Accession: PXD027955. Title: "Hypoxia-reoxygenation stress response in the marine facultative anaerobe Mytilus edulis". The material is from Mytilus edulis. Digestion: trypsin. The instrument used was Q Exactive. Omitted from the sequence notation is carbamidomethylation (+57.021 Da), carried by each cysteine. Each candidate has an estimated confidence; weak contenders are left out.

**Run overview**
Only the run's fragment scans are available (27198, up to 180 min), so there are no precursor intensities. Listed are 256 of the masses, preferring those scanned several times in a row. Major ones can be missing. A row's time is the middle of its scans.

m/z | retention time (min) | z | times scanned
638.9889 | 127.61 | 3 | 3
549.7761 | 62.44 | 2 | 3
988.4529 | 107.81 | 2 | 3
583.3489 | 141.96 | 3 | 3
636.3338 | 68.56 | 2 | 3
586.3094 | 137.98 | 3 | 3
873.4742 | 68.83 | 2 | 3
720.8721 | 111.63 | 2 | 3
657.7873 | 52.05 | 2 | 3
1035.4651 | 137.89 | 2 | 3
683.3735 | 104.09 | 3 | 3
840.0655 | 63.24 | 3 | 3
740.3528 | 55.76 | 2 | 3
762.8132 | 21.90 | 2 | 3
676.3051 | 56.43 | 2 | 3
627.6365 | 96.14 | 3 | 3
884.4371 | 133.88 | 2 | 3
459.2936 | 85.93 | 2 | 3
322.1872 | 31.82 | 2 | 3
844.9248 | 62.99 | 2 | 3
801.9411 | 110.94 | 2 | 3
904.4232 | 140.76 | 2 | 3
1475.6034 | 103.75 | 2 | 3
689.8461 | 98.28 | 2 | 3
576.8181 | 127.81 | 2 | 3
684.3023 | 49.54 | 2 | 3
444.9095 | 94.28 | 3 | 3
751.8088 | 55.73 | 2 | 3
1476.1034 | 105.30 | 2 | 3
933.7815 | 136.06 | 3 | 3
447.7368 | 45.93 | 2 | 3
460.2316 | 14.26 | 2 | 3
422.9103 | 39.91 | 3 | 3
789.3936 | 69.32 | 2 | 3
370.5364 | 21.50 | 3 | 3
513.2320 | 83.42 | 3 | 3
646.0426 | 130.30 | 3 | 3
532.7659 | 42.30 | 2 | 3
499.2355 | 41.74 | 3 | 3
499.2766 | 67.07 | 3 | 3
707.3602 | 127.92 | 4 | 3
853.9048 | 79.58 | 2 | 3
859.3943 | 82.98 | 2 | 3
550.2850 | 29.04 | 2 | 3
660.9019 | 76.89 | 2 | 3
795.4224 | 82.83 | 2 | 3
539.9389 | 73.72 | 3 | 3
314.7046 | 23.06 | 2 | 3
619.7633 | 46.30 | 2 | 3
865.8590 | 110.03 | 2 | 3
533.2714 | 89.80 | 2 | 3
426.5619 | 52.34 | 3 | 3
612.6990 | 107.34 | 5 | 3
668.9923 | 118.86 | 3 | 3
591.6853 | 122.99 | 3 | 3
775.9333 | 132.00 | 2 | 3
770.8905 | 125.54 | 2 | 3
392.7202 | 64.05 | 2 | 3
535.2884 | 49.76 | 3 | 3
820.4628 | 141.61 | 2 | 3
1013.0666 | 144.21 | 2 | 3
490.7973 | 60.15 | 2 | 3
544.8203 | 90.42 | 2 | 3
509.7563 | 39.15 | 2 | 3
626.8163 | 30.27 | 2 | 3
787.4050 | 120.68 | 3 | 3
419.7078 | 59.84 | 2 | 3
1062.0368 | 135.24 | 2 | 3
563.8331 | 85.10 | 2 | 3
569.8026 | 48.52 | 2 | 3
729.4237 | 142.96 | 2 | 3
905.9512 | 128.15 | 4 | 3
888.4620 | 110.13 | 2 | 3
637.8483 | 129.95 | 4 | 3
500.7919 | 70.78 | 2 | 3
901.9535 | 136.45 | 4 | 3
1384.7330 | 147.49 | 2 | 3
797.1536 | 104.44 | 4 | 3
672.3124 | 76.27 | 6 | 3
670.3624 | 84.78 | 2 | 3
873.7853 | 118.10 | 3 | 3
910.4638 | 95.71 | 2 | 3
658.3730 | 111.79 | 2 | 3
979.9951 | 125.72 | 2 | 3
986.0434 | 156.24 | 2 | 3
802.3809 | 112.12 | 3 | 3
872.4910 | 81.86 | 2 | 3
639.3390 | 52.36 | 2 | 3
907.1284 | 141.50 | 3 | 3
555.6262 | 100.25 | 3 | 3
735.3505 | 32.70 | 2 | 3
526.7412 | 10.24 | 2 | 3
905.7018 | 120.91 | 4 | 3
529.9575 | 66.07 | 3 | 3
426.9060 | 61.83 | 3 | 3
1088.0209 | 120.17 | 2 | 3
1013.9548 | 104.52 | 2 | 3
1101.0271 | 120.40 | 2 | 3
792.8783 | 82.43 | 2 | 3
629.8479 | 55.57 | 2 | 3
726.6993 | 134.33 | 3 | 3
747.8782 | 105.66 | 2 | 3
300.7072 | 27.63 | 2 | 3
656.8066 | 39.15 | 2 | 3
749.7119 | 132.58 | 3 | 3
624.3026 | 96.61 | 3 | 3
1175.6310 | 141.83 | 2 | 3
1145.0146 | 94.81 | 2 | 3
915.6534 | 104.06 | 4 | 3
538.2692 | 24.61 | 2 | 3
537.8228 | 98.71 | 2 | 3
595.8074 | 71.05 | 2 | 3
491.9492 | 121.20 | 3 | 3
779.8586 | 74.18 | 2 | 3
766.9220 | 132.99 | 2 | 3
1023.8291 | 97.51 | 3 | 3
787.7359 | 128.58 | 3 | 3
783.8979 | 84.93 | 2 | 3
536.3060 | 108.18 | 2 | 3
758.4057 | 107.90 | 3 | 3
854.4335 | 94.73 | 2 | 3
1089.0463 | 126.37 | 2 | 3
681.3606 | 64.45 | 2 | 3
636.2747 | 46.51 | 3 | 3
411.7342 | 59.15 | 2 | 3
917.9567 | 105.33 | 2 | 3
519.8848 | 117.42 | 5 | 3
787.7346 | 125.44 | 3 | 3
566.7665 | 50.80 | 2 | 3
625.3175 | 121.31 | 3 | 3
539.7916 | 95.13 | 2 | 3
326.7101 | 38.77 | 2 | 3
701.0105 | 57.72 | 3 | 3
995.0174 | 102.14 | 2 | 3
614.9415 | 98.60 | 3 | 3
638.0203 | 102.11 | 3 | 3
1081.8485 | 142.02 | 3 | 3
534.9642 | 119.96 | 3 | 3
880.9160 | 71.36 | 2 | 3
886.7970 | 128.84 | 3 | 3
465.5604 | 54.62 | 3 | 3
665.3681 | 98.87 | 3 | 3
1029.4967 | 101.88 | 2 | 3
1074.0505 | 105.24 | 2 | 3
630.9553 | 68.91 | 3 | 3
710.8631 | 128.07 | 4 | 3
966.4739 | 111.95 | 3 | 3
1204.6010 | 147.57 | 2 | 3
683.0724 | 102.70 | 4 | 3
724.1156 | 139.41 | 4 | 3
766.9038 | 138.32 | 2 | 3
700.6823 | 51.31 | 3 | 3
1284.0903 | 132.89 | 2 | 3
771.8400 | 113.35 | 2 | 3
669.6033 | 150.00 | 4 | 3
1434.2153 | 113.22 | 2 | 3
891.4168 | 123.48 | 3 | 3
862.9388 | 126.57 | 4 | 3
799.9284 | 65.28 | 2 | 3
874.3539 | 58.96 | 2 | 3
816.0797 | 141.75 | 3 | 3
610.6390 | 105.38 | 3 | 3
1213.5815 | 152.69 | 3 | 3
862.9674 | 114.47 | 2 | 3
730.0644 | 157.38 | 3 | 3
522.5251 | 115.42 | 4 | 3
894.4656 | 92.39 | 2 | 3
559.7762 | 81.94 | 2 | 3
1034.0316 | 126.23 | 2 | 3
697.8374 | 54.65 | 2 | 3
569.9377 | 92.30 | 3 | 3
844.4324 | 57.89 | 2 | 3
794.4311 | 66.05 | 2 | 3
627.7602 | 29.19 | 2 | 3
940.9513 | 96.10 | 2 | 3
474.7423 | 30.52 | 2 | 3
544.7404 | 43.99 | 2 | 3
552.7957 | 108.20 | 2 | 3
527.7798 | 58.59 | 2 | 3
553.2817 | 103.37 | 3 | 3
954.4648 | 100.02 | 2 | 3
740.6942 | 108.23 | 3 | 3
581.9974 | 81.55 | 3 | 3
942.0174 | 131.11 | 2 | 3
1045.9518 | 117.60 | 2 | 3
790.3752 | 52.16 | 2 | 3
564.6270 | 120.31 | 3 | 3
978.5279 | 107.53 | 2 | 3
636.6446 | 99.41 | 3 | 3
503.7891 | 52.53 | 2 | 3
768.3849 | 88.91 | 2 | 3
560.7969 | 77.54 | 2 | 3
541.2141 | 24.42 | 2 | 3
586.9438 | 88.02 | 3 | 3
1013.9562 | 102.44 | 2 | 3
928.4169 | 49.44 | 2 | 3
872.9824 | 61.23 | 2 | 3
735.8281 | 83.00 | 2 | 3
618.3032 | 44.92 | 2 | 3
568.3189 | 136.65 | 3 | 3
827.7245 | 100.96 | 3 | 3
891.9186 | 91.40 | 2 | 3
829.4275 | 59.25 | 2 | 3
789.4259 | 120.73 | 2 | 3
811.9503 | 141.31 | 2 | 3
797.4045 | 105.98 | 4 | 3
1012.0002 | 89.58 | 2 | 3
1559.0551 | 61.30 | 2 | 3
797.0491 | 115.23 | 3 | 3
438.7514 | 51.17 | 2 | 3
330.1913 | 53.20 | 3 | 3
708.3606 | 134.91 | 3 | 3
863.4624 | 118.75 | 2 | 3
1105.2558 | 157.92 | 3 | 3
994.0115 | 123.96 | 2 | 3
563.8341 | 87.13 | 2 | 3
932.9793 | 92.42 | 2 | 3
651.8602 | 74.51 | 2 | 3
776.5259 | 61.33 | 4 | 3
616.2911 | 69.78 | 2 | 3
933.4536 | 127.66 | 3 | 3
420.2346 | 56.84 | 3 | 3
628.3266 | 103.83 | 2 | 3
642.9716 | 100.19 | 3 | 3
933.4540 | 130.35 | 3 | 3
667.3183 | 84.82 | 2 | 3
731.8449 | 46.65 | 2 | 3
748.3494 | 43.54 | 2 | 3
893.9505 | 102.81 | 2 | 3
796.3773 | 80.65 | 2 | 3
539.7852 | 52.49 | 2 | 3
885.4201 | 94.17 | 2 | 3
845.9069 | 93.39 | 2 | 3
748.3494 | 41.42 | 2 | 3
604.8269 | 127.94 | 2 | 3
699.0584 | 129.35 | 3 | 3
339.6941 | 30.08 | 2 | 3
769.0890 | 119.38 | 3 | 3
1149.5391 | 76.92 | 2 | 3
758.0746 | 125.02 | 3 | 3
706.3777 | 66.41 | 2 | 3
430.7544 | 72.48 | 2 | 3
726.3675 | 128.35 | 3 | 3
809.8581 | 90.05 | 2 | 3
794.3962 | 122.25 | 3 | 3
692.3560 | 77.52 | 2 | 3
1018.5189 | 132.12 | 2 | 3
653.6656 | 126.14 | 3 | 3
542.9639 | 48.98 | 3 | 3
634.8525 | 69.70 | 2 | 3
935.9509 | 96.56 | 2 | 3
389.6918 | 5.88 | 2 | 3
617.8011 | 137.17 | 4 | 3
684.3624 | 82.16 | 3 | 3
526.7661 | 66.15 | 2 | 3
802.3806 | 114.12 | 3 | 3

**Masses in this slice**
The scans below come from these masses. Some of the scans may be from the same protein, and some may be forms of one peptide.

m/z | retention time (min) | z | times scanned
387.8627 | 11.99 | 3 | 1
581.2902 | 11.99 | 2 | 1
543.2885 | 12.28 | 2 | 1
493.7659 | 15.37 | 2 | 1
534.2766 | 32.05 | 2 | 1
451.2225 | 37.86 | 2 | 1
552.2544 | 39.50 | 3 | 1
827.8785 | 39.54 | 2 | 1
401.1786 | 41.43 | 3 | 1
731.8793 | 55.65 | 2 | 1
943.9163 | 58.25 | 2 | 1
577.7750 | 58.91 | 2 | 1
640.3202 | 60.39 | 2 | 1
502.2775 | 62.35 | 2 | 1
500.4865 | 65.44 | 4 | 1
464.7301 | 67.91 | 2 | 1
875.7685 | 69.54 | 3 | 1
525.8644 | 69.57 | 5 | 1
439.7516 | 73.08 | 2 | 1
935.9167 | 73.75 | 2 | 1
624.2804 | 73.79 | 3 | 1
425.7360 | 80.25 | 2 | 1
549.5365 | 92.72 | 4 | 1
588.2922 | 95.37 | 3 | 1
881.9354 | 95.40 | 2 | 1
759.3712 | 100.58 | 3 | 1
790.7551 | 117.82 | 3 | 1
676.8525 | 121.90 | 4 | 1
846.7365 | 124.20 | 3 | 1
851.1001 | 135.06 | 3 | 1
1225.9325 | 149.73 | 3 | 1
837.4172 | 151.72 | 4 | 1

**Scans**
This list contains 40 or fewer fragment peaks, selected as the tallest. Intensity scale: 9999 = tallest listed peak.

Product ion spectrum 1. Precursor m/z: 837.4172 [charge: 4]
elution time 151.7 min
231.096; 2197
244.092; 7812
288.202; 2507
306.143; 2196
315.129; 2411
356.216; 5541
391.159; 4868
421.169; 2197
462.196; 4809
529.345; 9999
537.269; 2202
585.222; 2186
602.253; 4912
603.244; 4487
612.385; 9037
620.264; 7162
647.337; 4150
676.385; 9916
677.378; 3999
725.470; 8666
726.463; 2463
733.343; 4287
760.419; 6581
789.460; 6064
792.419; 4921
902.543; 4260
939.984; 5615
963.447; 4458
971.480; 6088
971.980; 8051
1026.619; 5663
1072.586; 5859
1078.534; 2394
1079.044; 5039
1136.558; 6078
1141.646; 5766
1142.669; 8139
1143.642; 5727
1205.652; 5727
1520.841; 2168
Labelled peaks: 288.202 [y2] | 529.345 [y4] | 676.385 [y5] | 789.460 [y6] | 902.543 [y7] | 1205.652 [y10] | 792.419 [y13^2] | 971.480 [y16^2] | 1078.534 [y18^2] | 306.143 [b3] | 421.169 [b4] | 620.264 [b6] | 733.343 [b7] | 963.447 [b9] | 1026.619 [y9-64] | 1141.646 [y10-64] | 760.419 [y13-64^2] | 602.253 [b6-18] | 603.244 [b6-17] | 315.129 [internal DQA] | 391.159 [internal FDQ] | 462.196 [internal AFDQ] | 971.980 [y16^2+i] | 1079.044 [y18^2+i]
Best candidate: SAFDQAITELDTLNEDSYKDSTLIM(+15.99)QLLR - secure, 99%

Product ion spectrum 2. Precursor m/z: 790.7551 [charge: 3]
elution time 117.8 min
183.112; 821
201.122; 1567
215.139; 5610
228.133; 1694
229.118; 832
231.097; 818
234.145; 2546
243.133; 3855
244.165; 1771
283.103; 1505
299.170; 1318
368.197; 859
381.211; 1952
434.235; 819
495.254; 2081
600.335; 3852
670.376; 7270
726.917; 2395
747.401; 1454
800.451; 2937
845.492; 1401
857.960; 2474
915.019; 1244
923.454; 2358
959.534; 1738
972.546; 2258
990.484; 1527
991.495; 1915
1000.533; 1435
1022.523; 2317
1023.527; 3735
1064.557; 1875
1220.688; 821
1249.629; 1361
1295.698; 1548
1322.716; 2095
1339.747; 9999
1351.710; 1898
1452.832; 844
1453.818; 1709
Labelled peaks: 234.145 [y2] | 381.211 [y3] | 495.254 [y4] | 972.546 [y9] | 1339.747 [y12] | 670.376 [y12^2] | 1452.832 [y13] | 726.917 [y13^2] | 800.451 [y14^2] | 857.960 [y15^2] | 1064.557 [y19^2] | 243.133 [b2] | 1322.716 [y12-17] | 215.139 [a2] | 201.122 [internal LD-28] | 228.133 [internal NL] | 229.118 [internal LD]
Best candidate: IEEGNLDFLPNRPPGLINFSK - probable, 90%

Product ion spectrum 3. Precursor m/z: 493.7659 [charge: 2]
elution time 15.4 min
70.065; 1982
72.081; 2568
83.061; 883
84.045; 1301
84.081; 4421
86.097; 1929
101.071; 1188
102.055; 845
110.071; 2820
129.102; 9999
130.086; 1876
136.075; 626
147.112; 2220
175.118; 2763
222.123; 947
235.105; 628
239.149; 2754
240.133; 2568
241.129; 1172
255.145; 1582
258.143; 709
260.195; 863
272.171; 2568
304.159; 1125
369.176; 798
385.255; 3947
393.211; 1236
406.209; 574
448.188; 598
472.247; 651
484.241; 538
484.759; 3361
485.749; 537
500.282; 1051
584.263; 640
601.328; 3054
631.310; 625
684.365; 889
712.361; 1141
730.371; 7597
Labelled peaks: 175.118 [y1] | 272.171 [y2] | 385.255 [y3] | 500.282 [y4] | 601.328 [y5] | 730.371 [y6] | 255.145 [y2-17] | 712.361 [y6-18] | 239.149 [b2-18] | 240.133 [b2-17] | 369.176 [b3-17] | 584.263 [b5-18] | 101.071 [a1] | 484.759 [p-18^2] | 258.143 [internal KE] | 70.065 [imm. P] | 84.045 [imm. E-18] | 84.081 [imm. K-17] | 86.097 [imm. L/I] | 102.055 [imm. E]
Best candidate: QKETDIPR - secure, 99%

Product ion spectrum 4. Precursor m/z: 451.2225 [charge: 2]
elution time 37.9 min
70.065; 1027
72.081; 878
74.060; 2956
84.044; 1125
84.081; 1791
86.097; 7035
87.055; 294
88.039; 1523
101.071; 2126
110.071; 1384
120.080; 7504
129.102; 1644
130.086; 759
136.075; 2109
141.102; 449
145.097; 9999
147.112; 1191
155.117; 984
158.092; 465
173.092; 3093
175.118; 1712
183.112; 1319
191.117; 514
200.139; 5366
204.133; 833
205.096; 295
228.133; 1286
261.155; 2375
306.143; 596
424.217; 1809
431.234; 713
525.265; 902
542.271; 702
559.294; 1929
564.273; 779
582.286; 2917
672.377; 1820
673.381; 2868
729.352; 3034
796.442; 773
Labelled peaks: 147.112 [y1] | 204.133 [y2] | 261.155 [y3] | 424.217 [y4] | 525.265 [y5] | 582.286 [y6] | 729.352 [y7] | 173.092 [b2] | 129.102 [y1-18] | 130.086 [y1-17] | 564.273 [y6-18] | 74.060 [a1] | 145.097 [a2] | 205.096 [internal FG] | 306.143 [internal FGT] | 84.081 [imm. K-17] | 120.080 [imm. F] | 136.075 [imm. Y]
Best candidate: TAFGTYGGK - secure, 99%

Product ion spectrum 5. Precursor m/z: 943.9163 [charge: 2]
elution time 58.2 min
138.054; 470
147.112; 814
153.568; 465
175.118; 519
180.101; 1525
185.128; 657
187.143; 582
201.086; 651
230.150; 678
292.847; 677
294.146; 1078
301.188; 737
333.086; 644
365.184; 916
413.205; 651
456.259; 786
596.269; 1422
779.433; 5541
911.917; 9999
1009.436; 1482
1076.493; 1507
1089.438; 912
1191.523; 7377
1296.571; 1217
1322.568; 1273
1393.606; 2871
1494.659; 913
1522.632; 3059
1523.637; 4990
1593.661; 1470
Labelled peaks: 147.112 [y1] | 294.146 [y2] | 365.184 [y3] | 1089.438 [y9] | 185.128 [b2] | 1076.493 [b9] | 1191.523 [b10] | 596.269 [b10^2] | 1322.568 [b11] | 1393.606 [b12] | 1522.632 [b13] | 1593.661 [b14] | 230.150 [y2-64] | 301.188 [y3-64] | 911.917 [p-64^2] | 201.086 [internal AE] | 1523.637 [b13+i]
Best candidate: LAEQAERYDDMAEAM(+15.99)K - secure, 99%

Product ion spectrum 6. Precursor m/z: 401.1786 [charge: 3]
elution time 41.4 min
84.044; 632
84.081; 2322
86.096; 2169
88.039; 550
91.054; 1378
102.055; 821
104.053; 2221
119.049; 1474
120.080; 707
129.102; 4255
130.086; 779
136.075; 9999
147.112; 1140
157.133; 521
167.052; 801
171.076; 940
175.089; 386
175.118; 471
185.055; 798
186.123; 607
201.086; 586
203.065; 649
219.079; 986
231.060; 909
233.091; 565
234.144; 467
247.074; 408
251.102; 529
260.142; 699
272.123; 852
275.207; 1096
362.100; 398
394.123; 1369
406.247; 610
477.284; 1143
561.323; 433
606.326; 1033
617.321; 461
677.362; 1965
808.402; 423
Labelled peaks: 147.112 [y1] | 275.207 [y2] | 406.247 [y3] | 477.284 [y4] | 606.326 [y5] | 677.362 [y6] | 808.402 [y7] | 394.123 [b3] | 129.102 [y1-18] | 130.086 [y1-17] | 251.102 [a2] | 201.086 [internal AE] | 203.065 [internal DD-28] | 219.079 [internal DM-28] | 231.060 [internal DD] | 247.074 [internal DM] | 260.142 [internal MK] | 272.123 [internal AEA] | 362.100 [internal DDM] | 84.044 [imm. E-18] | 84.081 [imm. K-17] | 88.039 [imm. D] | 102.055 [imm. E] | 104.053 [imm. M] | 136.075 [imm. Y]
Best candidate: YDDMAEAMKK - secure, 99%

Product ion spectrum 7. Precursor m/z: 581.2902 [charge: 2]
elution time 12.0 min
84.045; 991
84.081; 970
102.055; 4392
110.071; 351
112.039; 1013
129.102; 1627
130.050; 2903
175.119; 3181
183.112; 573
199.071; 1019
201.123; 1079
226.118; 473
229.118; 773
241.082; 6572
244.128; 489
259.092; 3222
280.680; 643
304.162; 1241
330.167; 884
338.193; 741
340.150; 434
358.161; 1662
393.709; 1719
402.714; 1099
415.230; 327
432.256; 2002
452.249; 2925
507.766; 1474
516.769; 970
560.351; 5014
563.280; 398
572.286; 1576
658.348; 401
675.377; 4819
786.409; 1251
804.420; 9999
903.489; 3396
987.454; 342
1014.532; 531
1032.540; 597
Labelled peaks: 175.119 [y1] | 304.162 [y2] | 432.256 [y3] | 560.351 [y4] | 280.680 [y4^2] | 675.377 [y5] | 338.193 [y5^2] | 804.420 [y6] | 402.714 [y6^2] | 903.489 [y7] | 452.249 [y7^2] | 1032.540 [y8] | 516.769 [y8^2] | 130.050 [b1] | 259.092 [b2] | 358.161 [b3] | 987.454 [b8] | 415.230 [y3-17] | 658.348 [y5-17] | 786.409 [y6-18] | 393.709 [y6-18^2] | 507.766 [y8-18^2] | 241.082 [b2-18] | 340.150 [b3-18] | 102.055 [a1] | 330.167 [a3] | 572.286 [p-18^2] | 201.123 [internal EV-28] | 229.118 [internal EV] | 244.128 [internal DK] | 84.045 [imm. E-18] | 84.081 [imm. K-17]
Best candidate: (+42.01)-SEVEDKKER - secure, 99%

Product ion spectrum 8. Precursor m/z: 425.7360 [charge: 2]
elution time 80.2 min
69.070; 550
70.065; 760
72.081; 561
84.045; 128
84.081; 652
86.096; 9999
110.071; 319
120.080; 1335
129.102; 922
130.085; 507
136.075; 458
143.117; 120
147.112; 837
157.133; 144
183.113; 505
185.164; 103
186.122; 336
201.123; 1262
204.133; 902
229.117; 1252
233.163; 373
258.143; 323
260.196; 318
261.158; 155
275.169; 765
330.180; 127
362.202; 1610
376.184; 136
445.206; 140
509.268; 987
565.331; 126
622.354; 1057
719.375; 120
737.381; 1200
Labelled peaks: 147.112 [y1] | 204.133 [y2] | 275.169 [y3] | 362.202 [y4] | 509.268 [y5] | 622.354 [y6] | 737.381 [y7] | 229.117 [b2] | 129.102 [y1-18] | 130.085 [y1-17] | 186.122 [y2-18] | 258.143 [y3-17] | 719.375 [y7-18] | 201.123 [a2] | 233.163 [internal LF-28] | 261.158 [internal LF] | 376.184 [internal DLF] | 84.081 [imm. K-17] | 86.096 [imm. L/I] | 120.080 [imm. F]
Best candidate: IDLFSAGK - secure, 99%

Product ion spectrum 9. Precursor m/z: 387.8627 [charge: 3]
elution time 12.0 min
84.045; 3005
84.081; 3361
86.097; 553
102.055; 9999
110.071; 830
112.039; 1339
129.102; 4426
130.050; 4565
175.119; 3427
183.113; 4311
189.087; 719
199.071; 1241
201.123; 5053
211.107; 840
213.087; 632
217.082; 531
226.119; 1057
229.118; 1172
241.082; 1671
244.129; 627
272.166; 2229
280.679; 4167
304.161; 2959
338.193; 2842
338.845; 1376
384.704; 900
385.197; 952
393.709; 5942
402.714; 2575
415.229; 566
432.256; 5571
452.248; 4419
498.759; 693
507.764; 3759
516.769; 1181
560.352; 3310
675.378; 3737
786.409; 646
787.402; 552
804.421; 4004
The same neutral mass as scan 7, in a different charge state and at about the same time. The peaks in common include scan 7's y4, y4^2, y5, y5^2, y6, y6^2, y7^2 and y8^2.
Labelled peaks: 175.119 [y1] | 304.161 [y2] | 432.256 [y3] | 560.352 [y4] | 280.679 [y4^2] | 675.378 [y5] | 338.193 [y5^2] | 804.421 [y6] | 402.714 [y6^2] | 452.248 [y7^2] | 516.769 [y8^2] | 130.050 [b1] | 415.229 [y3-17] | 272.166 [y4-17^2] | 786.409 [y6-18] | 787.402 [y6-17] | 393.709 [y6-18^2] | 507.764 [y8-18^2] | 241.082 [b2-18] | 102.055 [a1] | 201.123 [internal EV-28] | 211.107 [internal EV-18] | 229.118 [internal EV] | 244.129 [internal DK] | 84.045 [imm. E-18] | 84.081 [imm. K-17]
Best candidate: (+42.01)-SEVEDKKER - secure, 99%

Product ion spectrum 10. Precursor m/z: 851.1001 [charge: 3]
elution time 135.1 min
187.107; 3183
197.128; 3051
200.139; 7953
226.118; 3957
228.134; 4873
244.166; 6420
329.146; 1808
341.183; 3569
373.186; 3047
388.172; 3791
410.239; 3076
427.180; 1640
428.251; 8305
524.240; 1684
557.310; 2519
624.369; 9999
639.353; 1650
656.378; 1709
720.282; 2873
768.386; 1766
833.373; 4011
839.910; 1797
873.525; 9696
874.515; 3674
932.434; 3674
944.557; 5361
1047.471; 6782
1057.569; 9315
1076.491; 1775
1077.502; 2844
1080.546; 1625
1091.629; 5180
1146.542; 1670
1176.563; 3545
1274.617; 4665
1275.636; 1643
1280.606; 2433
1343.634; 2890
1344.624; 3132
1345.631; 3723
Labelled peaks: 873.525 [y8] | 944.557 [y9] | 1091.629 [y10] | 200.139 [y2-18] | 1275.636 [p^2]
Best candidate: EVKDMDIVDVN(+0.98)EAFAPQFLAVAK picked at isotope +1 - uncertain, 50%; else EVKDMDIVDVNEAFAPQFLAVAK picked at isotope +2 - outside chance, 10%
Either deamidation, or the instrument picked a heavier isotope.

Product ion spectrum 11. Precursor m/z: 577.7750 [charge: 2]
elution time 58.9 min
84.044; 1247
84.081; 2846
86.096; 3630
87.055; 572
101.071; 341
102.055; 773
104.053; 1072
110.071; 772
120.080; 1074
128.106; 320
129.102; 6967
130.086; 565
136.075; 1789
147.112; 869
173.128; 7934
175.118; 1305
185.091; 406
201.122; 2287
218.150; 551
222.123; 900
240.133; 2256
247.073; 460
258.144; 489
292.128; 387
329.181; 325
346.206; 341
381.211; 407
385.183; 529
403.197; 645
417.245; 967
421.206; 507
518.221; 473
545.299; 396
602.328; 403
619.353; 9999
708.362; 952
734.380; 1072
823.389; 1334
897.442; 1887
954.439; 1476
Labelled peaks: 147.112 [y1] | 218.150 [y2] | 346.206 [y3] | 417.245 [y4] | 545.299 [y5] | 708.362 [y6] | 823.389 [y7] | 954.439 [y8] | 201.122 [b2] | 129.102 [y1-18] | 130.086 [y1-17] | 329.181 [y3-17] | 403.197 [y7-18^2] | 173.128 [a2] | 247.073 [internal MD] | 292.128 [internal YQ] | 84.044 [imm. Q-17] | 84.081 [imm. K-17] | 86.096 [imm. L/I] | 101.071 [imm. Q] | 104.053 [imm. M] | 136.075 [imm. Y]
Best candidate: SLMDYQAQAK - probable, 90%
Probably co-isolated: EKYDPSLFR [z=2] - 175.118 [y1] | 258.144 [b2] | 421.206 [b3] | 619.353 [y5] | 734.380 [y6] | 897.442 [y7]

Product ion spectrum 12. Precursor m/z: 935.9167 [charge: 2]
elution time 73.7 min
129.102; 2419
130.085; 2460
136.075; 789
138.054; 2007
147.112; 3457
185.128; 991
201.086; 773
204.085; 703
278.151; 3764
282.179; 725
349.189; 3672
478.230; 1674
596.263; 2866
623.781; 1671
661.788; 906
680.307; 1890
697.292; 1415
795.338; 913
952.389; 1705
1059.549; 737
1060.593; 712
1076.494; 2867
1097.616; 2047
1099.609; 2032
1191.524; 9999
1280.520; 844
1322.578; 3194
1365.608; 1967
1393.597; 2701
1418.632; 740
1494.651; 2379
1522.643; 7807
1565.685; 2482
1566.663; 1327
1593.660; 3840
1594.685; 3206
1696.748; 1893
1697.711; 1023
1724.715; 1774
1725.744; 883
Against scan 5, this peptide measures about 16.00 Da lighter. Shared peaks include scan 5's b2, b9, b10, b10^2, b12, b13, b14 and y1. Moved by the same mass: scan 5's y2 to 278.151, y3 to 349.189.
Labelled peaks: 147.112 [y1] | 278.151 [y2] | 349.189 [y3] | 478.230 [y4] | 680.307 [y6] | 795.338 [y7] | 185.128 [b2] | 1076.494 [b9] | 1191.524 [b10] | 596.263 [b10^2] | 661.788 [b11^2] | 1393.597 [b12] | 1522.643 [b13] | 1593.660 [b14] | 1724.715 [b15] | 129.102 [y1-18] | 130.085 [y1-17] | 1365.608 [a12] | 1494.651 [a13] | 1565.685 [a14] | 201.086 [internal AE] | 136.075 [imm. Y]
Best candidate: LAEQAERYDDMAEAMK - secure, 99%

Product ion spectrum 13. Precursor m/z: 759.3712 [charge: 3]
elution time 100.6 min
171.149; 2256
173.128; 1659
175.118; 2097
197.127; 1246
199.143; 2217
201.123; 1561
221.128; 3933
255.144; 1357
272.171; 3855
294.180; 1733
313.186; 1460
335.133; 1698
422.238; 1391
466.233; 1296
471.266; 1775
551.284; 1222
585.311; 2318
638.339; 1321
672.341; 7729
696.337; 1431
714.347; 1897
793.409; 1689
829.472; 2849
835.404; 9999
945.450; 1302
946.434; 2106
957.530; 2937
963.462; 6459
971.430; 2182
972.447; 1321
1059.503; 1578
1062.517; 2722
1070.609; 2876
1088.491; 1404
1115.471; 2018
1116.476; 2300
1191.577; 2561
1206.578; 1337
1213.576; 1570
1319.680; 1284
Labelled peaks: none made
Best candidate: no reliable match

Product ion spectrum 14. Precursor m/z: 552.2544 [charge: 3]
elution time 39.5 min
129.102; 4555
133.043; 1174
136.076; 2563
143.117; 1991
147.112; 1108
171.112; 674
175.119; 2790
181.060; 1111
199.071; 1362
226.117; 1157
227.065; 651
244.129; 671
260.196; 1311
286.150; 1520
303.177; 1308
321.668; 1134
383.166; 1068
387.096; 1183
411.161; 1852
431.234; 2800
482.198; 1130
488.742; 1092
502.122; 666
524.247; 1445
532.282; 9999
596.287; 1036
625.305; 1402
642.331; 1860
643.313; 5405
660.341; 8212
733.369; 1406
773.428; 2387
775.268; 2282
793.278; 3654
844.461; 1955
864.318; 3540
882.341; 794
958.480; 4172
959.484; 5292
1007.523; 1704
Labelled peaks: 175.119 [y1] | 303.177 [y2] | 431.234 [y3] | 532.282 [y4] | 660.341 [y5] | 773.428 [y6] | 844.461 [y7] | 1007.523 [y8] | 882.341 [b7] | 286.150 [y2-17] | 642.331 [y5-18] | 643.313 [y5-17] | 321.668 [y5-18^2] | 227.065 [b2-18] | 387.096 [b3-18] | 502.122 [b4-18] | 793.278 [b6-18] | 864.318 [b7-18] | 244.129 [internal DK] | 133.043 [imm. C(cam)] | 136.076 [imm. Y]
Best candidate: EDCDKYALQTQQR - secure, 99%

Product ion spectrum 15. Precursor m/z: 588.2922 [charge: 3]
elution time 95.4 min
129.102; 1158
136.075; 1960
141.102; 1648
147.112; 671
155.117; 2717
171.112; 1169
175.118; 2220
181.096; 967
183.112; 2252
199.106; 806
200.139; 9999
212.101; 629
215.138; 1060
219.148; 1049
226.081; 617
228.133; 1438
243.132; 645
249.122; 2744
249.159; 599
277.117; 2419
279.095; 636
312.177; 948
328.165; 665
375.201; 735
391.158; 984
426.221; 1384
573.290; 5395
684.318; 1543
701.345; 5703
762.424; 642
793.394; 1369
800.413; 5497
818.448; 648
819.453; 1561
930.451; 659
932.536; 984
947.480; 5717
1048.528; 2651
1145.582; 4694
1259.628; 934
Labelled peaks: 175.118 [y1] | 312.177 [y2] | 426.221 [y3] | 573.290 [y4] | 701.345 [y5] | 800.413 [y6] | 947.480 [y7] | 1048.528 [y8] | 1145.582 [y9] | 1259.628 [y10] | 228.133 [b2] | 375.201 [b3] | 684.318 [y5-17] | 930.451 [y7-17] | 200.139 [a2] | 171.112 [internal PT-28] | 181.096 [internal PT-18] | 199.106 [internal PT] | 212.101 [internal NP] | 249.122 [internal TF] | 277.117 [internal FE] | 391.158 [internal FEN]
Best candidate: NIFENPTFVQFNHR - secure, 99%

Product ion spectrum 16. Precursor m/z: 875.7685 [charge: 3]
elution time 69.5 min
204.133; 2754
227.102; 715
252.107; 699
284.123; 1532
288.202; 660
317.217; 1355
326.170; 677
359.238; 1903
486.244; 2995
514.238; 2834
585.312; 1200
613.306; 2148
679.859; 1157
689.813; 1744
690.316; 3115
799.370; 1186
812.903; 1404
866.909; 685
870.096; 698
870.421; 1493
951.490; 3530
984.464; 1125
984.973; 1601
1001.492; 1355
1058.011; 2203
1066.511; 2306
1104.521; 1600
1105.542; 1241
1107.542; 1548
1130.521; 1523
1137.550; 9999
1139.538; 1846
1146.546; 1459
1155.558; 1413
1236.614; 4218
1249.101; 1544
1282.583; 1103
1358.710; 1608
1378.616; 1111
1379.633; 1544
Labelled peaks: 204.133 [y2] | 317.217 [y3] | 1105.542 [y10] | 1358.710 [y12] | 679.859 [y12^2] | 812.903 [y14^2] | 870.421 [y15^2] | 984.464 [y17^2] | 1058.011 [y18^2] | 1107.542 [y19^2] | 1249.101 [y22^2] | 1001.492 [b9] | 1130.521 [b10] | 1104.521 [b19^2] | 870.096 [p-17^3] | 284.123 [internal GPE] | 326.170 [internal PEV] | 984.973 [y17^2+i]
Best candidate: KGPEVFEVDEHPRPQTTMETLGK - secure, 99%

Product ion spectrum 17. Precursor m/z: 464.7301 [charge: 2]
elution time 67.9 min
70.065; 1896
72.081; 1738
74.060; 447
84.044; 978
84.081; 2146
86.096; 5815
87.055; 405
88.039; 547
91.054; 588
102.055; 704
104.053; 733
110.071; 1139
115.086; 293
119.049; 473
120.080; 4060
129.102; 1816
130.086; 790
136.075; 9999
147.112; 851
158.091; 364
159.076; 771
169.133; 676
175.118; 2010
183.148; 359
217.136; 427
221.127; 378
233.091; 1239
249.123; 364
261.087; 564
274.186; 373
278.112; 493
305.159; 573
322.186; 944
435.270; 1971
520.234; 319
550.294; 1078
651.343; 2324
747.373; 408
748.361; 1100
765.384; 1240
Labelled peaks: 175.118 [y1] | 322.186 [y2] | 435.270 [y3] | 550.294 [y4] | 651.343 [y5] | 765.384 [y6] | 278.112 [b2] | 158.091 [y1-17] | 305.159 [y2-17] | 747.373 [y6-18] | 748.361 [y6-17] | 261.087 [b2-17] | 74.060 [imm. T] | 86.096 [imm. L/I] | 87.055 [imm. N] | 88.039 [imm. D] | 120.080 [imm. F] | 136.075 [imm. Y]
Best candidate: YNTDIFR - secure, 99%

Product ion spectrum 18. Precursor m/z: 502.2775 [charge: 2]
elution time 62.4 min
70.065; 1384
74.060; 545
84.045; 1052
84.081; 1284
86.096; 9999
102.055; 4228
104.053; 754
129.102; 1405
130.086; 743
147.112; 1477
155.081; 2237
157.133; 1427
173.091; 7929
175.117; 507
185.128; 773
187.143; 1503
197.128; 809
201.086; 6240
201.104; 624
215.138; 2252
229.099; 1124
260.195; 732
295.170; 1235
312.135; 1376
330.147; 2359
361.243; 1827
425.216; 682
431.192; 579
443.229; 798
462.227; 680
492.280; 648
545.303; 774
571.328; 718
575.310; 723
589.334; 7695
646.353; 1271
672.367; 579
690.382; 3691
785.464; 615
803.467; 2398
Labelled peaks: 147.112 [y1] | 260.195 [y2] | 361.243 [y3] | 492.280 [y4] | 589.334 [y5] | 295.170 [y5^2] | 690.382 [y6] | 803.467 [y7] | 201.086 [b2] | 129.102 [y1-18] | 130.086 [y1-17] | 571.328 [y5-18] | 672.367 [y6-18] | 173.091 [a2] | 187.143 [internal IT-28] | 197.128 [internal IT-18] | 201.104 [internal PM-28] | 215.138 [internal IT] | 229.099 [internal PM] | 312.135 [internal TPM-18] | 330.147 [internal TPM] | 431.192 [internal TPMT] | 443.229 [internal ITPM] | 70.065 [imm. P] | 74.060 [imm. T] | 84.045 [imm. E-18] | 84.081 [imm. K-17] | 86.096 [imm. L/I] | 102.055 [imm. E] | 104.053 [imm. M]
Best candidate: AEITPMTLK - secure, 99%

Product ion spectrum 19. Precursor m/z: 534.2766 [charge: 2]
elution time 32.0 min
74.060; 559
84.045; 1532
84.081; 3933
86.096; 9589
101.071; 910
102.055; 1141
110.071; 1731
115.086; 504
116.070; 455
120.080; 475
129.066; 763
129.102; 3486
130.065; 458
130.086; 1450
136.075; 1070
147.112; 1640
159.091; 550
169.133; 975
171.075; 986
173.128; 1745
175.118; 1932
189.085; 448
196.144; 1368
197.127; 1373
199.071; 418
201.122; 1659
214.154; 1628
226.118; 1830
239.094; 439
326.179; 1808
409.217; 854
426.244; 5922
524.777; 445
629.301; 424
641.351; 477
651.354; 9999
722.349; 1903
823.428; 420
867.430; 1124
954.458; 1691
Labelled peaks: 175.118 [y1] | 426.244 [y4] | 651.354 [y6] | 326.179 [y6^2] | 867.430 [y8] | 954.458 [y9] | 201.122 [b2] | 409.217 [y4-17] | 173.128 [a2] | 171.075 [internal ST-18] | 189.085 [internal ST] | 226.118 [internal PQ] | 74.060 [imm. T] | 84.045 [imm. Q-17] | 86.096 [imm. L/I] | 101.071 [imm. Q]
Best candidate: ISTDPQPPGR - secure, 99%

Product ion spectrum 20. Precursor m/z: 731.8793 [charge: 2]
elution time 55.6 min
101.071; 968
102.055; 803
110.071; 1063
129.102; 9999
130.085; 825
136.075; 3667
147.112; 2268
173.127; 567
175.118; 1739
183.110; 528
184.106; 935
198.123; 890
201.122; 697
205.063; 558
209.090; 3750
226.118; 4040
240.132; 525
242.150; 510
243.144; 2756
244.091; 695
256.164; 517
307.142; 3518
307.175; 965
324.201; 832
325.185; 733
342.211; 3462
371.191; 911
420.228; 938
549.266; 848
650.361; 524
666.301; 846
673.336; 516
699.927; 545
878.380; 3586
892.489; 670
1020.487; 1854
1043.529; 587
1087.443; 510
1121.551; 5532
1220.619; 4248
Labelled peaks: 147.112 [y1] | 307.142 [y2] | 420.228 [y3] | 549.266 [y4] | 1020.487 [y8] | 1121.551 [y9] | 1220.619 [y10] | 243.144 [b2] | 342.211 [b3] | 1043.529 [b9] | 129.102 [y1-18] | 130.085 [y1-17] | 226.118 [b2-17] | 324.201 [b3-18] | 325.185 [b3-17] | 173.127 [internal VT-28] | 183.110 [internal VT-18] | 201.122 [internal VT] | 242.150 [internal LQ] | 371.191 [internal ELQ] | 101.071 [imm. Q] | 102.055 [imm. E]
Best candidate: NKVTTELQEICK - secure, 99%

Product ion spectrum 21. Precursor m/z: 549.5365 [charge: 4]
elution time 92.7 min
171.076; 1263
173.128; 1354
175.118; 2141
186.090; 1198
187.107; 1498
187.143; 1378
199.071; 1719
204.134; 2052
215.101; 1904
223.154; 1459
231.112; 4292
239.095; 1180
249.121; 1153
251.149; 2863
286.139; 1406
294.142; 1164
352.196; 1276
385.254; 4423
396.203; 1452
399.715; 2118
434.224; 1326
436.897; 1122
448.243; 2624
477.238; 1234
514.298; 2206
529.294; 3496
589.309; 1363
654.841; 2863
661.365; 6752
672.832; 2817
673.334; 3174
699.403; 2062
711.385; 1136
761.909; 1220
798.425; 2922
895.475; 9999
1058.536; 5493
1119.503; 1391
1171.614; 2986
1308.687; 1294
Labelled peaks: 175.118 [y1] | 385.254 [y3] | 514.298 [y4] | 661.365 [y5] | 798.425 [y6] | 399.715 [y6^2] | 895.475 [y7] | 448.243 [y7^2] | 1058.536 [y8] | 1171.614 [y9] | 1308.687 [y10] | 654.841 [y10^2] | 436.897 [y10^3] | 711.385 [y11^2] | 761.909 [y12^2] | 199.071 [b2-18] | 223.154 [internal LH-28] | 251.149 [internal LH] | 352.196 [internal TLH]
Best candidate: ESLTGNATLHLYPHFEPLR - secure, 99%

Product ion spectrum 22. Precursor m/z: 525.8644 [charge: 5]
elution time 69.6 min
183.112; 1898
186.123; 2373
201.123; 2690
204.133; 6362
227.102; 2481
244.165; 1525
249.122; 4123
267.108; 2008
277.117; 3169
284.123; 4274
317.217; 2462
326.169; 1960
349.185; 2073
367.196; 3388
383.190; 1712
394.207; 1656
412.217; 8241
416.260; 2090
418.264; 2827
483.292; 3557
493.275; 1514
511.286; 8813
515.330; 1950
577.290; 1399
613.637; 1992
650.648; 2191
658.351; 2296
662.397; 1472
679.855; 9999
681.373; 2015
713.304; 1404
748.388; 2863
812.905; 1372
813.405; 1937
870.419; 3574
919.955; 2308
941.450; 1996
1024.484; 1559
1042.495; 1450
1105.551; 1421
Same neutral mass as scan 16, at another charge and at about the same time. Shared peaks include that scan's y2, y3, y10, y12^2, y14^2 and y15^2.
Labelled peaks: 204.133 [y2] | 317.217 [y3] | 418.264 [y4] | 1105.551 [y10] | 679.855 [y12^2] | 748.388 [y13^2] | 812.905 [y14^2] | 870.419 [y15^2] | 919.955 [y16^2] | 613.637 [y16^3] | 186.123 [b2] | 412.217 [b4] | 511.286 [b5] | 658.351 [b6] | 201.123 [y4-17^2] | 493.275 [b5-18] | 483.292 [a5] | 227.102 [internal PE] | 249.122 [internal FE-28] | 267.108 [internal EH] | 277.117 [internal FE] | 284.123 [internal GPE] | 326.169 [internal PEV] | 383.190 [internal GPEV] | 813.405 [y14^2+i]
Best candidate: KGPEVFEVDEHPRPQTTMETLGK - secure, 99%

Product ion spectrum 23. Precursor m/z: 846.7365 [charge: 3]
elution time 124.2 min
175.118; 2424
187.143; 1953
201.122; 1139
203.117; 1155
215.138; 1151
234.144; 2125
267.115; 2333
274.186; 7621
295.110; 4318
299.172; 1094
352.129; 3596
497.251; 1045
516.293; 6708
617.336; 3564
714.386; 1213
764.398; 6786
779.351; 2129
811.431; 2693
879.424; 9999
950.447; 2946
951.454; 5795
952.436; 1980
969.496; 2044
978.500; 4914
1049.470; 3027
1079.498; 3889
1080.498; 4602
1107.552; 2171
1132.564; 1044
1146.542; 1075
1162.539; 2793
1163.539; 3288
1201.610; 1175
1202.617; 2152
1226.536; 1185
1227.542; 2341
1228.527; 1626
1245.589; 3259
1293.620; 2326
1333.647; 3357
Labelled peaks: 175.118 [y1] | 516.293 [y4] | 617.336 [y5] | 764.398 [y6] | 879.424 [y7] | 978.500 [y8] | 1107.552 [y9] | 1293.620 [y10] | 497.251 [b4] | 1049.470 [b10] | 1146.542 [b11] | 1245.589 [b12] | 1162.539 [y20-18^2] | 952.436 [b17-18^2]
Best candidate: VPYHPEGPDGPVWEVDFTPPFR - secure, 99%

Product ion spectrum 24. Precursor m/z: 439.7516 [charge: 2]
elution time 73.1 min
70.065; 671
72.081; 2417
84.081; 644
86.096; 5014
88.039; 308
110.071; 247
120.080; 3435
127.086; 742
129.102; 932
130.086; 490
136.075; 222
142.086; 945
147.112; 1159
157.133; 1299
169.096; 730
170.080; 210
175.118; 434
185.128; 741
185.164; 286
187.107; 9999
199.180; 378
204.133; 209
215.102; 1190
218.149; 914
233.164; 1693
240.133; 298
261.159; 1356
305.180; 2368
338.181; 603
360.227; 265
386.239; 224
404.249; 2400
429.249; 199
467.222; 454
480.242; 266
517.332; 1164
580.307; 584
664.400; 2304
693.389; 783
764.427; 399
Labelled peaks: 147.112 [y1] | 218.149 [y2] | 305.180 [y3] | 404.249 [y4] | 517.332 [y5] | 664.400 [y6] | 215.102 [b2] | 129.102 [y1-18] | 130.086 [y1-17] | 386.239 [y4-18] | 88.039 [a1] | 187.107 [a2] | 233.164 [internal FI-28] | 261.159 [internal FI] | 360.227 [internal VFI] | 72.081 [imm. V] | 84.081 [imm. K-17] | 86.096 [imm. L/I] | 120.080 [imm. F]
Best candidate: DVFIVSAK - secure, 99%

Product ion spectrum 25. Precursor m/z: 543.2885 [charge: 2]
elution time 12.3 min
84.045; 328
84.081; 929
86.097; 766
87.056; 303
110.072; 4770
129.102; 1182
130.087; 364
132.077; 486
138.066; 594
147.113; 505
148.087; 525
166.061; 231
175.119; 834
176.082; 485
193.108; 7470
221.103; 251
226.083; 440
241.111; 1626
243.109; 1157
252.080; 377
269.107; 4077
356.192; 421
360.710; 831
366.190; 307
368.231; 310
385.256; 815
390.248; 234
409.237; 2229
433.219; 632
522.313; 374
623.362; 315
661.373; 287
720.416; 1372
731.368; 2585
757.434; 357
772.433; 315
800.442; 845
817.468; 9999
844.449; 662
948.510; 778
Labelled peaks: 175.119 [y1] | 385.256 [y3] | 522.313 [y4] | 623.362 [y5] | 720.416 [y6] | 360.710 [y6^2] | 817.468 [y7] | 409.237 [y7^2] | 948.510 [y8] | 269.107 [b2] | 368.231 [y3-17] | 800.442 [y7-17] | 241.111 [a2] | 433.219 [internal PPTH] | 86.097 [imm. L/I] | 110.072 [imm. H]
Best candidate: HMPPTHPIR - secure, 99%

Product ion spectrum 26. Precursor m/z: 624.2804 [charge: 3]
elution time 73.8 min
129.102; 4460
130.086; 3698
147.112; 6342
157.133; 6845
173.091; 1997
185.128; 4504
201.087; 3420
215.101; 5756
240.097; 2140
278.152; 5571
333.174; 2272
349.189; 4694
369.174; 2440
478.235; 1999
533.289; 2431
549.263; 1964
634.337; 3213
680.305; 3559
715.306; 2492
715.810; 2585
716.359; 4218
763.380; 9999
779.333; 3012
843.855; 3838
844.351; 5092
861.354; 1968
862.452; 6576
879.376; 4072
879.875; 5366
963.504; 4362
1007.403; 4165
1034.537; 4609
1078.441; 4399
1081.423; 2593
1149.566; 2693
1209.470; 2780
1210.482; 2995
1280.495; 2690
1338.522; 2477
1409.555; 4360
The same neutral mass as scan 12, in a different charge state and at about the same time. Shared peaks include that scan's b2, y1, y2, y3, y4 and y6.
Labelled peaks: 147.112 [y1] | 278.152 [y2] | 349.189 [y3] | 478.235 [y4] | 549.263 [y5] | 680.305 [y6] | 715.306 [y12^2] | 779.333 [y13^2] | 843.855 [y14^2] | 879.376 [y15^2] | 185.128 [b2] | 129.102 [y1-18] | 130.086 [y1-17] | 157.133 [a2] | 715.810 [y12^2+i] | 844.351 [y14^2+i] | 879.875 [y15^2+i]
Best candidate: LAEQAERYDDMAEAMK - probable, 95%
Probably co-isolated: VDATVETSLGEK [z=2] - 215.101 [b2] | 333.174 [y3] | 533.289 [y5] | 634.337 [y6] | 763.380 [y7] | 862.452 [y8] | 1034.537 [y10]

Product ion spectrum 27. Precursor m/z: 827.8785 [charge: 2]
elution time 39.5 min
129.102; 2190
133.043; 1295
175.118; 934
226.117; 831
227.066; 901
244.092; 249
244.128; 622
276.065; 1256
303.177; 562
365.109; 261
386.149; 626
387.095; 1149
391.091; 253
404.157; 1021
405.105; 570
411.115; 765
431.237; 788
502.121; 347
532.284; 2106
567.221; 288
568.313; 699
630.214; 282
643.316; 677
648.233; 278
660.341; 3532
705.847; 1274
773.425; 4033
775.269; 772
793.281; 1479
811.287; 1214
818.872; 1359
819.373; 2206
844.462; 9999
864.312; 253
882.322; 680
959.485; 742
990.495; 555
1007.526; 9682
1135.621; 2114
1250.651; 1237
Same neutral mass as scan 14, at another charge and at about the same time. Recurring here: that scan's y1, y2, y3, y4, y5, y6, y7 and y8.
Labelled peaks: 175.118 [y1] | 303.177 [y2] | 431.237 [y3] | 532.284 [y4] | 660.341 [y5] | 773.425 [y6] | 844.462 [y7] | 1007.526 [y8] | 1135.621 [y9] | 568.313 [y9^2] | 1250.651 [y10] | 705.847 [y11^2] | 405.105 [b3] | 648.233 [b5] | 811.287 [b6] | 882.322 [b7] | 643.316 [y5-17] | 990.495 [y8-17] | 227.066 [b2-18] | 387.095 [b3-18] | 502.121 [b4-18] | 630.214 [b5-18] | 793.281 [b6-18] | 864.312 [b7-18] | 818.872 [p-18^2] | 819.373 [p-17^2] | 244.128 [internal DK] | 276.065 [internal DC] | 391.091 [internal DCD] | 404.157 [internal CDK] | 567.221 [internal CDKY] | 133.043 [imm. C(cam)]
Best candidate: EDCDKYALQTQQR - secure, 99%

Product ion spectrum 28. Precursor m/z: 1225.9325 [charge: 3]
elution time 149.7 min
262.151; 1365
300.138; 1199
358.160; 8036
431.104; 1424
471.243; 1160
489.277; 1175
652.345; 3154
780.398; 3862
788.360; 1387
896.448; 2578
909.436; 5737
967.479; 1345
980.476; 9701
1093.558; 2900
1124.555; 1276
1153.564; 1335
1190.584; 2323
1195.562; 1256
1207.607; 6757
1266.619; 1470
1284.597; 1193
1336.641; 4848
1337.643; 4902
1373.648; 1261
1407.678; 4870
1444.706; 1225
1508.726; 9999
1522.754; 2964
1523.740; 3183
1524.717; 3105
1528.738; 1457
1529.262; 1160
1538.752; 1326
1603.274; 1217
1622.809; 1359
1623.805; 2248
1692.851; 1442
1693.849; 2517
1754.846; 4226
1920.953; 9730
Labelled peaks: 262.151 [y2] | 489.277 [y4] | 652.345 [y5] | 780.398 [y6] | 909.436 [y7] | 980.476 [y8] | 1093.558 [y9] | 1207.607 [y10] | 1336.641 [y11] | 1407.678 [y12] | 1508.726 [y13] | 1692.851 [y15] | 1920.953 [y17] | 358.160 [b3] | 471.243 [b4] | 788.360 [b6] | 1754.846 [b16] | 1190.584 [y10-17] | 1528.738 [y28-17^2] | 300.138 [internal PMA] | 1337.643 [y11+i] | 1693.849 [y15+i]
Best candidate: LEDLMWAALTDSHTGLPMAITAENLAEQYNISR picked at isotope +1 - secure, 99%

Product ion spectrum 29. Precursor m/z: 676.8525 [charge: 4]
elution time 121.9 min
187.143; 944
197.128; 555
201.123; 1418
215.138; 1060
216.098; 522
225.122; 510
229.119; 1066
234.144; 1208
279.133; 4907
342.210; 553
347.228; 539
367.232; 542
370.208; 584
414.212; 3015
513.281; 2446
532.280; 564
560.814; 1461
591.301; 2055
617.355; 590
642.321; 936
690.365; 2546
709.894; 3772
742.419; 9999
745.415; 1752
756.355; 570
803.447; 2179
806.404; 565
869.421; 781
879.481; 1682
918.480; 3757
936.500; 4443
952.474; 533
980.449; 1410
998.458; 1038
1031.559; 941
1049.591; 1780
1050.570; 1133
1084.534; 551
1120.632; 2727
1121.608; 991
Labelled peaks: 532.280 [y6] | 742.419 [y8] | 879.481 [y9] | 936.500 [y10] | 1049.591 [y11] | 1120.632 [y12] | 560.814 [y12^2] | 617.355 [y13^2] | 709.894 [y16^2] | 745.415 [y17^2] | 918.480 [y20^2] | 756.355 [b7] | 869.421 [b8] | 1084.534 [b10] | 1031.559 [y11-18] | 225.122 [b2-18] | 952.474 [b9-18] | 215.138 [a2] | 201.123 [internal DI-28] | 216.098 [internal TN] | 229.119 [internal DI]
Best candidate: ELGLNNDITNMAGGAIALGHPLAASGAR - probable, 90%

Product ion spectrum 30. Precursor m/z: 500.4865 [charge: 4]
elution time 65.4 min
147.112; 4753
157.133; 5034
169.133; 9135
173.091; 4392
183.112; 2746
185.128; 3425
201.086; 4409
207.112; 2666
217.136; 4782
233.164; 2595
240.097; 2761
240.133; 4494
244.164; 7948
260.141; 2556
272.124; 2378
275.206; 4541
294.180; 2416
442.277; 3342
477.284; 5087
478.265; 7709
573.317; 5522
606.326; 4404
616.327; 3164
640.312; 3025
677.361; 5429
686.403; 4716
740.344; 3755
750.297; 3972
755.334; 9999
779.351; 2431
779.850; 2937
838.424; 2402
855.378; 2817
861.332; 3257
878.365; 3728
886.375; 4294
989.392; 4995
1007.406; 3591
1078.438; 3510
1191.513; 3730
Compared with scan 26, the neutral mass is about 128.10 Da heavier. Recurring here: scan 26's b2 and y1. Shifted by that mass, divided by the ion's charge: scan 26's y3 to 477.284 (y4 here), y4 to 606.326 (y5 here), y5 to 677.361 (y6 here), y12^2 to 779.351 (y13^2 here).
Labelled peaks: 147.112 [y1] | 275.206 [y2] | 477.284 [y4] | 606.326 [y5] | 677.361 [y6] | 779.351 [y13^2] | 185.128 [b2] | 1191.513 [b10] | 157.133 [a2] | 272.124 [internal AEA] | 779.850 [y13^2+i]
Best candidate: LAEQAERYDDMAEAMKK - probable, 90%; else IAEQAERFDDM(+15.99)AEAMKK - outside chance, 10%
More than one sequence is compatible with the scan.

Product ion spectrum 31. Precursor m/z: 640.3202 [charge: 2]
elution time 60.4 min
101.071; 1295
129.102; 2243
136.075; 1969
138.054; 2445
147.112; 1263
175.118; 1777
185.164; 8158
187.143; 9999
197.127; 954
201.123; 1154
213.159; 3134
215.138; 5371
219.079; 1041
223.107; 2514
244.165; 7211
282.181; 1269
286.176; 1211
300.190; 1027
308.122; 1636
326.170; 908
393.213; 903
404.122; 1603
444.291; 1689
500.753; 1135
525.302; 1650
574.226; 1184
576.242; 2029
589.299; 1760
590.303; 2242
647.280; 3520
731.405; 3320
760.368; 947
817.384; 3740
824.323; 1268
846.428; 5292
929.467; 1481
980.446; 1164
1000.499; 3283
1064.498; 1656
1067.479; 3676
Labelled peaks: 147.112 [y1] | 244.165 [y2] | 576.242 [y5] | 647.280 [y6] | 760.368 [y7] | 817.384 [y8] | 980.446 [y9] | 1067.479 [y10] | 213.159 [b2] | 300.190 [b3] | 129.102 [y1-18] | 282.181 [b3-18] | 185.164 [a2] | 308.122 [internal SYG] | 404.122 [internal AGCD] | 136.075 [imm. Y]
Best candidate: LVSYGIAGCDPK - secure, 99%

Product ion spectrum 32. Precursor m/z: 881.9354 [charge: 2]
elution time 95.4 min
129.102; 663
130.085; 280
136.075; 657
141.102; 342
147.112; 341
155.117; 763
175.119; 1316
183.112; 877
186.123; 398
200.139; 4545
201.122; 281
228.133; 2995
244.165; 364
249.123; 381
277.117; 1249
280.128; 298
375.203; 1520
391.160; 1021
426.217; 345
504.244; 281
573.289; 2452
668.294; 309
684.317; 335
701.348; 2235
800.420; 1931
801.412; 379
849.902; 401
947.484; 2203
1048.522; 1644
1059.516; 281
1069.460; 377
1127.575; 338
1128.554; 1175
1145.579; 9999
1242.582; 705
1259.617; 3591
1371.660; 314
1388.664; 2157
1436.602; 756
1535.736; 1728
Same neutral mass as scan 15, at another charge and at about the same time. The peaks in common include scan 15's y3, y4, y5, y6, y7, y8, y9 and y10.
Labelled peaks: 175.119 [y1] | 426.217 [y3] | 573.289 [y4] | 701.348 [y5] | 800.420 [y6] | 947.484 [y7] | 1048.522 [y8] | 1145.579 [y9] | 1259.617 [y10] | 1388.664 [y11] | 1535.736 [y12] | 228.133 [b2] | 375.203 [b3] | 504.244 [b4] | 684.317 [y5-17] | 1127.575 [y9-18] | 1128.554 [y9-17] | 1242.582 [y10-17] | 1371.660 [y11-17] | 200.139 [a2] | 249.123 [internal TF] | 277.117 [internal FE] | 391.160 [internal FEN]
Best candidate: NIFENPTFVQFNHR - secure, 99%

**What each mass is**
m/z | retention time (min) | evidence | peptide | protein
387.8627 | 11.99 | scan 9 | (+42.01)-SEVEDKKER | YWHAB_Q_Z (A0A8S3PR18)
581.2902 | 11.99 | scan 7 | (+42.01)-SEVEDKKER | YWHAB_Q_Z (A0A8S3PR18)
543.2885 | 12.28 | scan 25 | HMPPTHPIR | YWHAB_Q_Z (A0A8S3PR18)
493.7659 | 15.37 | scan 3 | QKETDIPR | COX15 (A0A8S3UUY7)
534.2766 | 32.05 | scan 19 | ISTDPQPPGR | SEC22 (A0A8S3UHH1)
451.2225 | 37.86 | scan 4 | TAFGTYGGK | ACAA2 (A0A8S3QVF9)
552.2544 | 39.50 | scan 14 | EDCDKYALQTQQR | ACAA2 (A0A8S3QVF9)
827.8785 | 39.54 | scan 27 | EDCDKYALQTQQR | ACAA2 (A0A8S3QVF9)
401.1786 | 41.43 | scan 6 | YDDMAEAMKK | YWHAB_Q_Z (A0A8S3PR18)
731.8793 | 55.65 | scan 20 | NKVTTELQEICK | YWHAB_Q_Z (A0A8S3PR18)
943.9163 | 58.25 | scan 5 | LAEQAERYDDMAEAM(+15.99)K | YWHAB_Q_Z (A0A8S3PR18)
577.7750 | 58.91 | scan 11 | SLMDYQAQAK | SEC22 (A0A8S3UHH1)
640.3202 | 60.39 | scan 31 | LVSYGIAGCDPK | ACAA2 (A0A8S3QVF9)
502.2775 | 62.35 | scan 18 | AEITPMTLK | ACAA2 (A0A8S3QVF9)
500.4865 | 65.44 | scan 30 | LAEQAERYDDMAEAMKK | YWHAB_Q_Z (A0A8S3PR18)
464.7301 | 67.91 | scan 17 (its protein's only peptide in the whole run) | YNTDIFR | Ig-like domain-containing protein (A0A8S3SQL3) (rests on one peptide)
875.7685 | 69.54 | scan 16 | KGPEVFEVDEHPRPQTTMETLGK | ACAA2 (A0A8S3QVF9)
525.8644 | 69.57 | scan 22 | KGPEVFEVDEHPRPQTTMETLGK | ACAA2 (A0A8S3QVF9)
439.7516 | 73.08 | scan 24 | DVFIVSAK | ACAA2 (A0A8S3QVF9)
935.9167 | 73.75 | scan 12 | LAEQAERYDDMAEAMK | YWHAB_Q_Z (A0A8S3PR18)
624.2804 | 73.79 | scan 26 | LAEQAERYDDMAEAMK | YWHAB_Q_Z (A0A8S3PR18)
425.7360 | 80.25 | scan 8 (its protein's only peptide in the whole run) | IDLFSAGK | EMC7 (A0A8S3PMP3) (rests on one peptide)
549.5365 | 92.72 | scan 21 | ESLTGNATLHLYPHFEPLR | Dynamin N-terminal domain-containing protein (A0A8S3SIR4)
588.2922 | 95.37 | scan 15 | NIFENPTFVQFNHR | COX15 (A0A8S3UUY7)
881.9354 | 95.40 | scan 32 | NIFENPTFVQFNHR | COX15 (A0A8S3UUY7)
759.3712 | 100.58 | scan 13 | not assigned | -
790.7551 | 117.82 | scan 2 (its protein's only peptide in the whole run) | IEEGNLDFLPNRPPGLINFSK | SOS (A0A8S3U251) (rests on one peptide)
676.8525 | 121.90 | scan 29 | ELGLNNDITNMAGGAIALGHPLAASGAR | ACAA2 (A0A8S3QVF9)
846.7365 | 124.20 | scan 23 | VPYHPEGPDGPVWEVDFTPPFR | Lysine--tRNA ligase (A0A8S3SBV5)
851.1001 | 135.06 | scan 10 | EVKDMDIVDVN(+0.98)EAFAPQFLAVAK picked at isotope +1 (uncertain) | ACAA2 (A0A8S3QVF9), if the peptide is right
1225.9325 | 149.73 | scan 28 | LEDLMWAALTDSHTGLPMAITAENLAEQYNISR picked at isotope +1 | ACAA2 (A0A8S3QVF9)
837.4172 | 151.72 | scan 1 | SAFDQAITELDTLNEDSYKDSTLIM(+15.99)QLLR | YWHAB_Q_Z (A0A8S3PR18)

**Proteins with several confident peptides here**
- Scans 1, 5, 6, 7, 9, 12, 20, 25, 26 and 30: 7 peptides of YWHAB_Q_Z (MEDL_691, A0A8S3PR18). These scans cover residues 2-10, 19-35, 91-102, 174-182 and 209-237 of its 260 residues.
- Scans 3, 15 and 32: 2 peptides of COX15 (MEDL_57111, A0A8S3UUY7). These scans cover residues 227-234 and 331-344 of its 427 residues.
- Scans 4, 14, 16, 18, 22, 24, 27, 28, 29 and 31: 8 peptides of ACAA2 (MEDL_11755, A0A8S3QVF9). These scans cover residues 23-30, 32-40, 161-206, 218-226, 229-251, 296-307 and 350-377 of its 413 residues. Scan 10 may belong here too.
- Scans 11 and 19: 2 peptides of SEC22 (MEDL_54080, A0A8S3UHH1). These scans cover residues 26-35 and 41-50 of its 216 residues.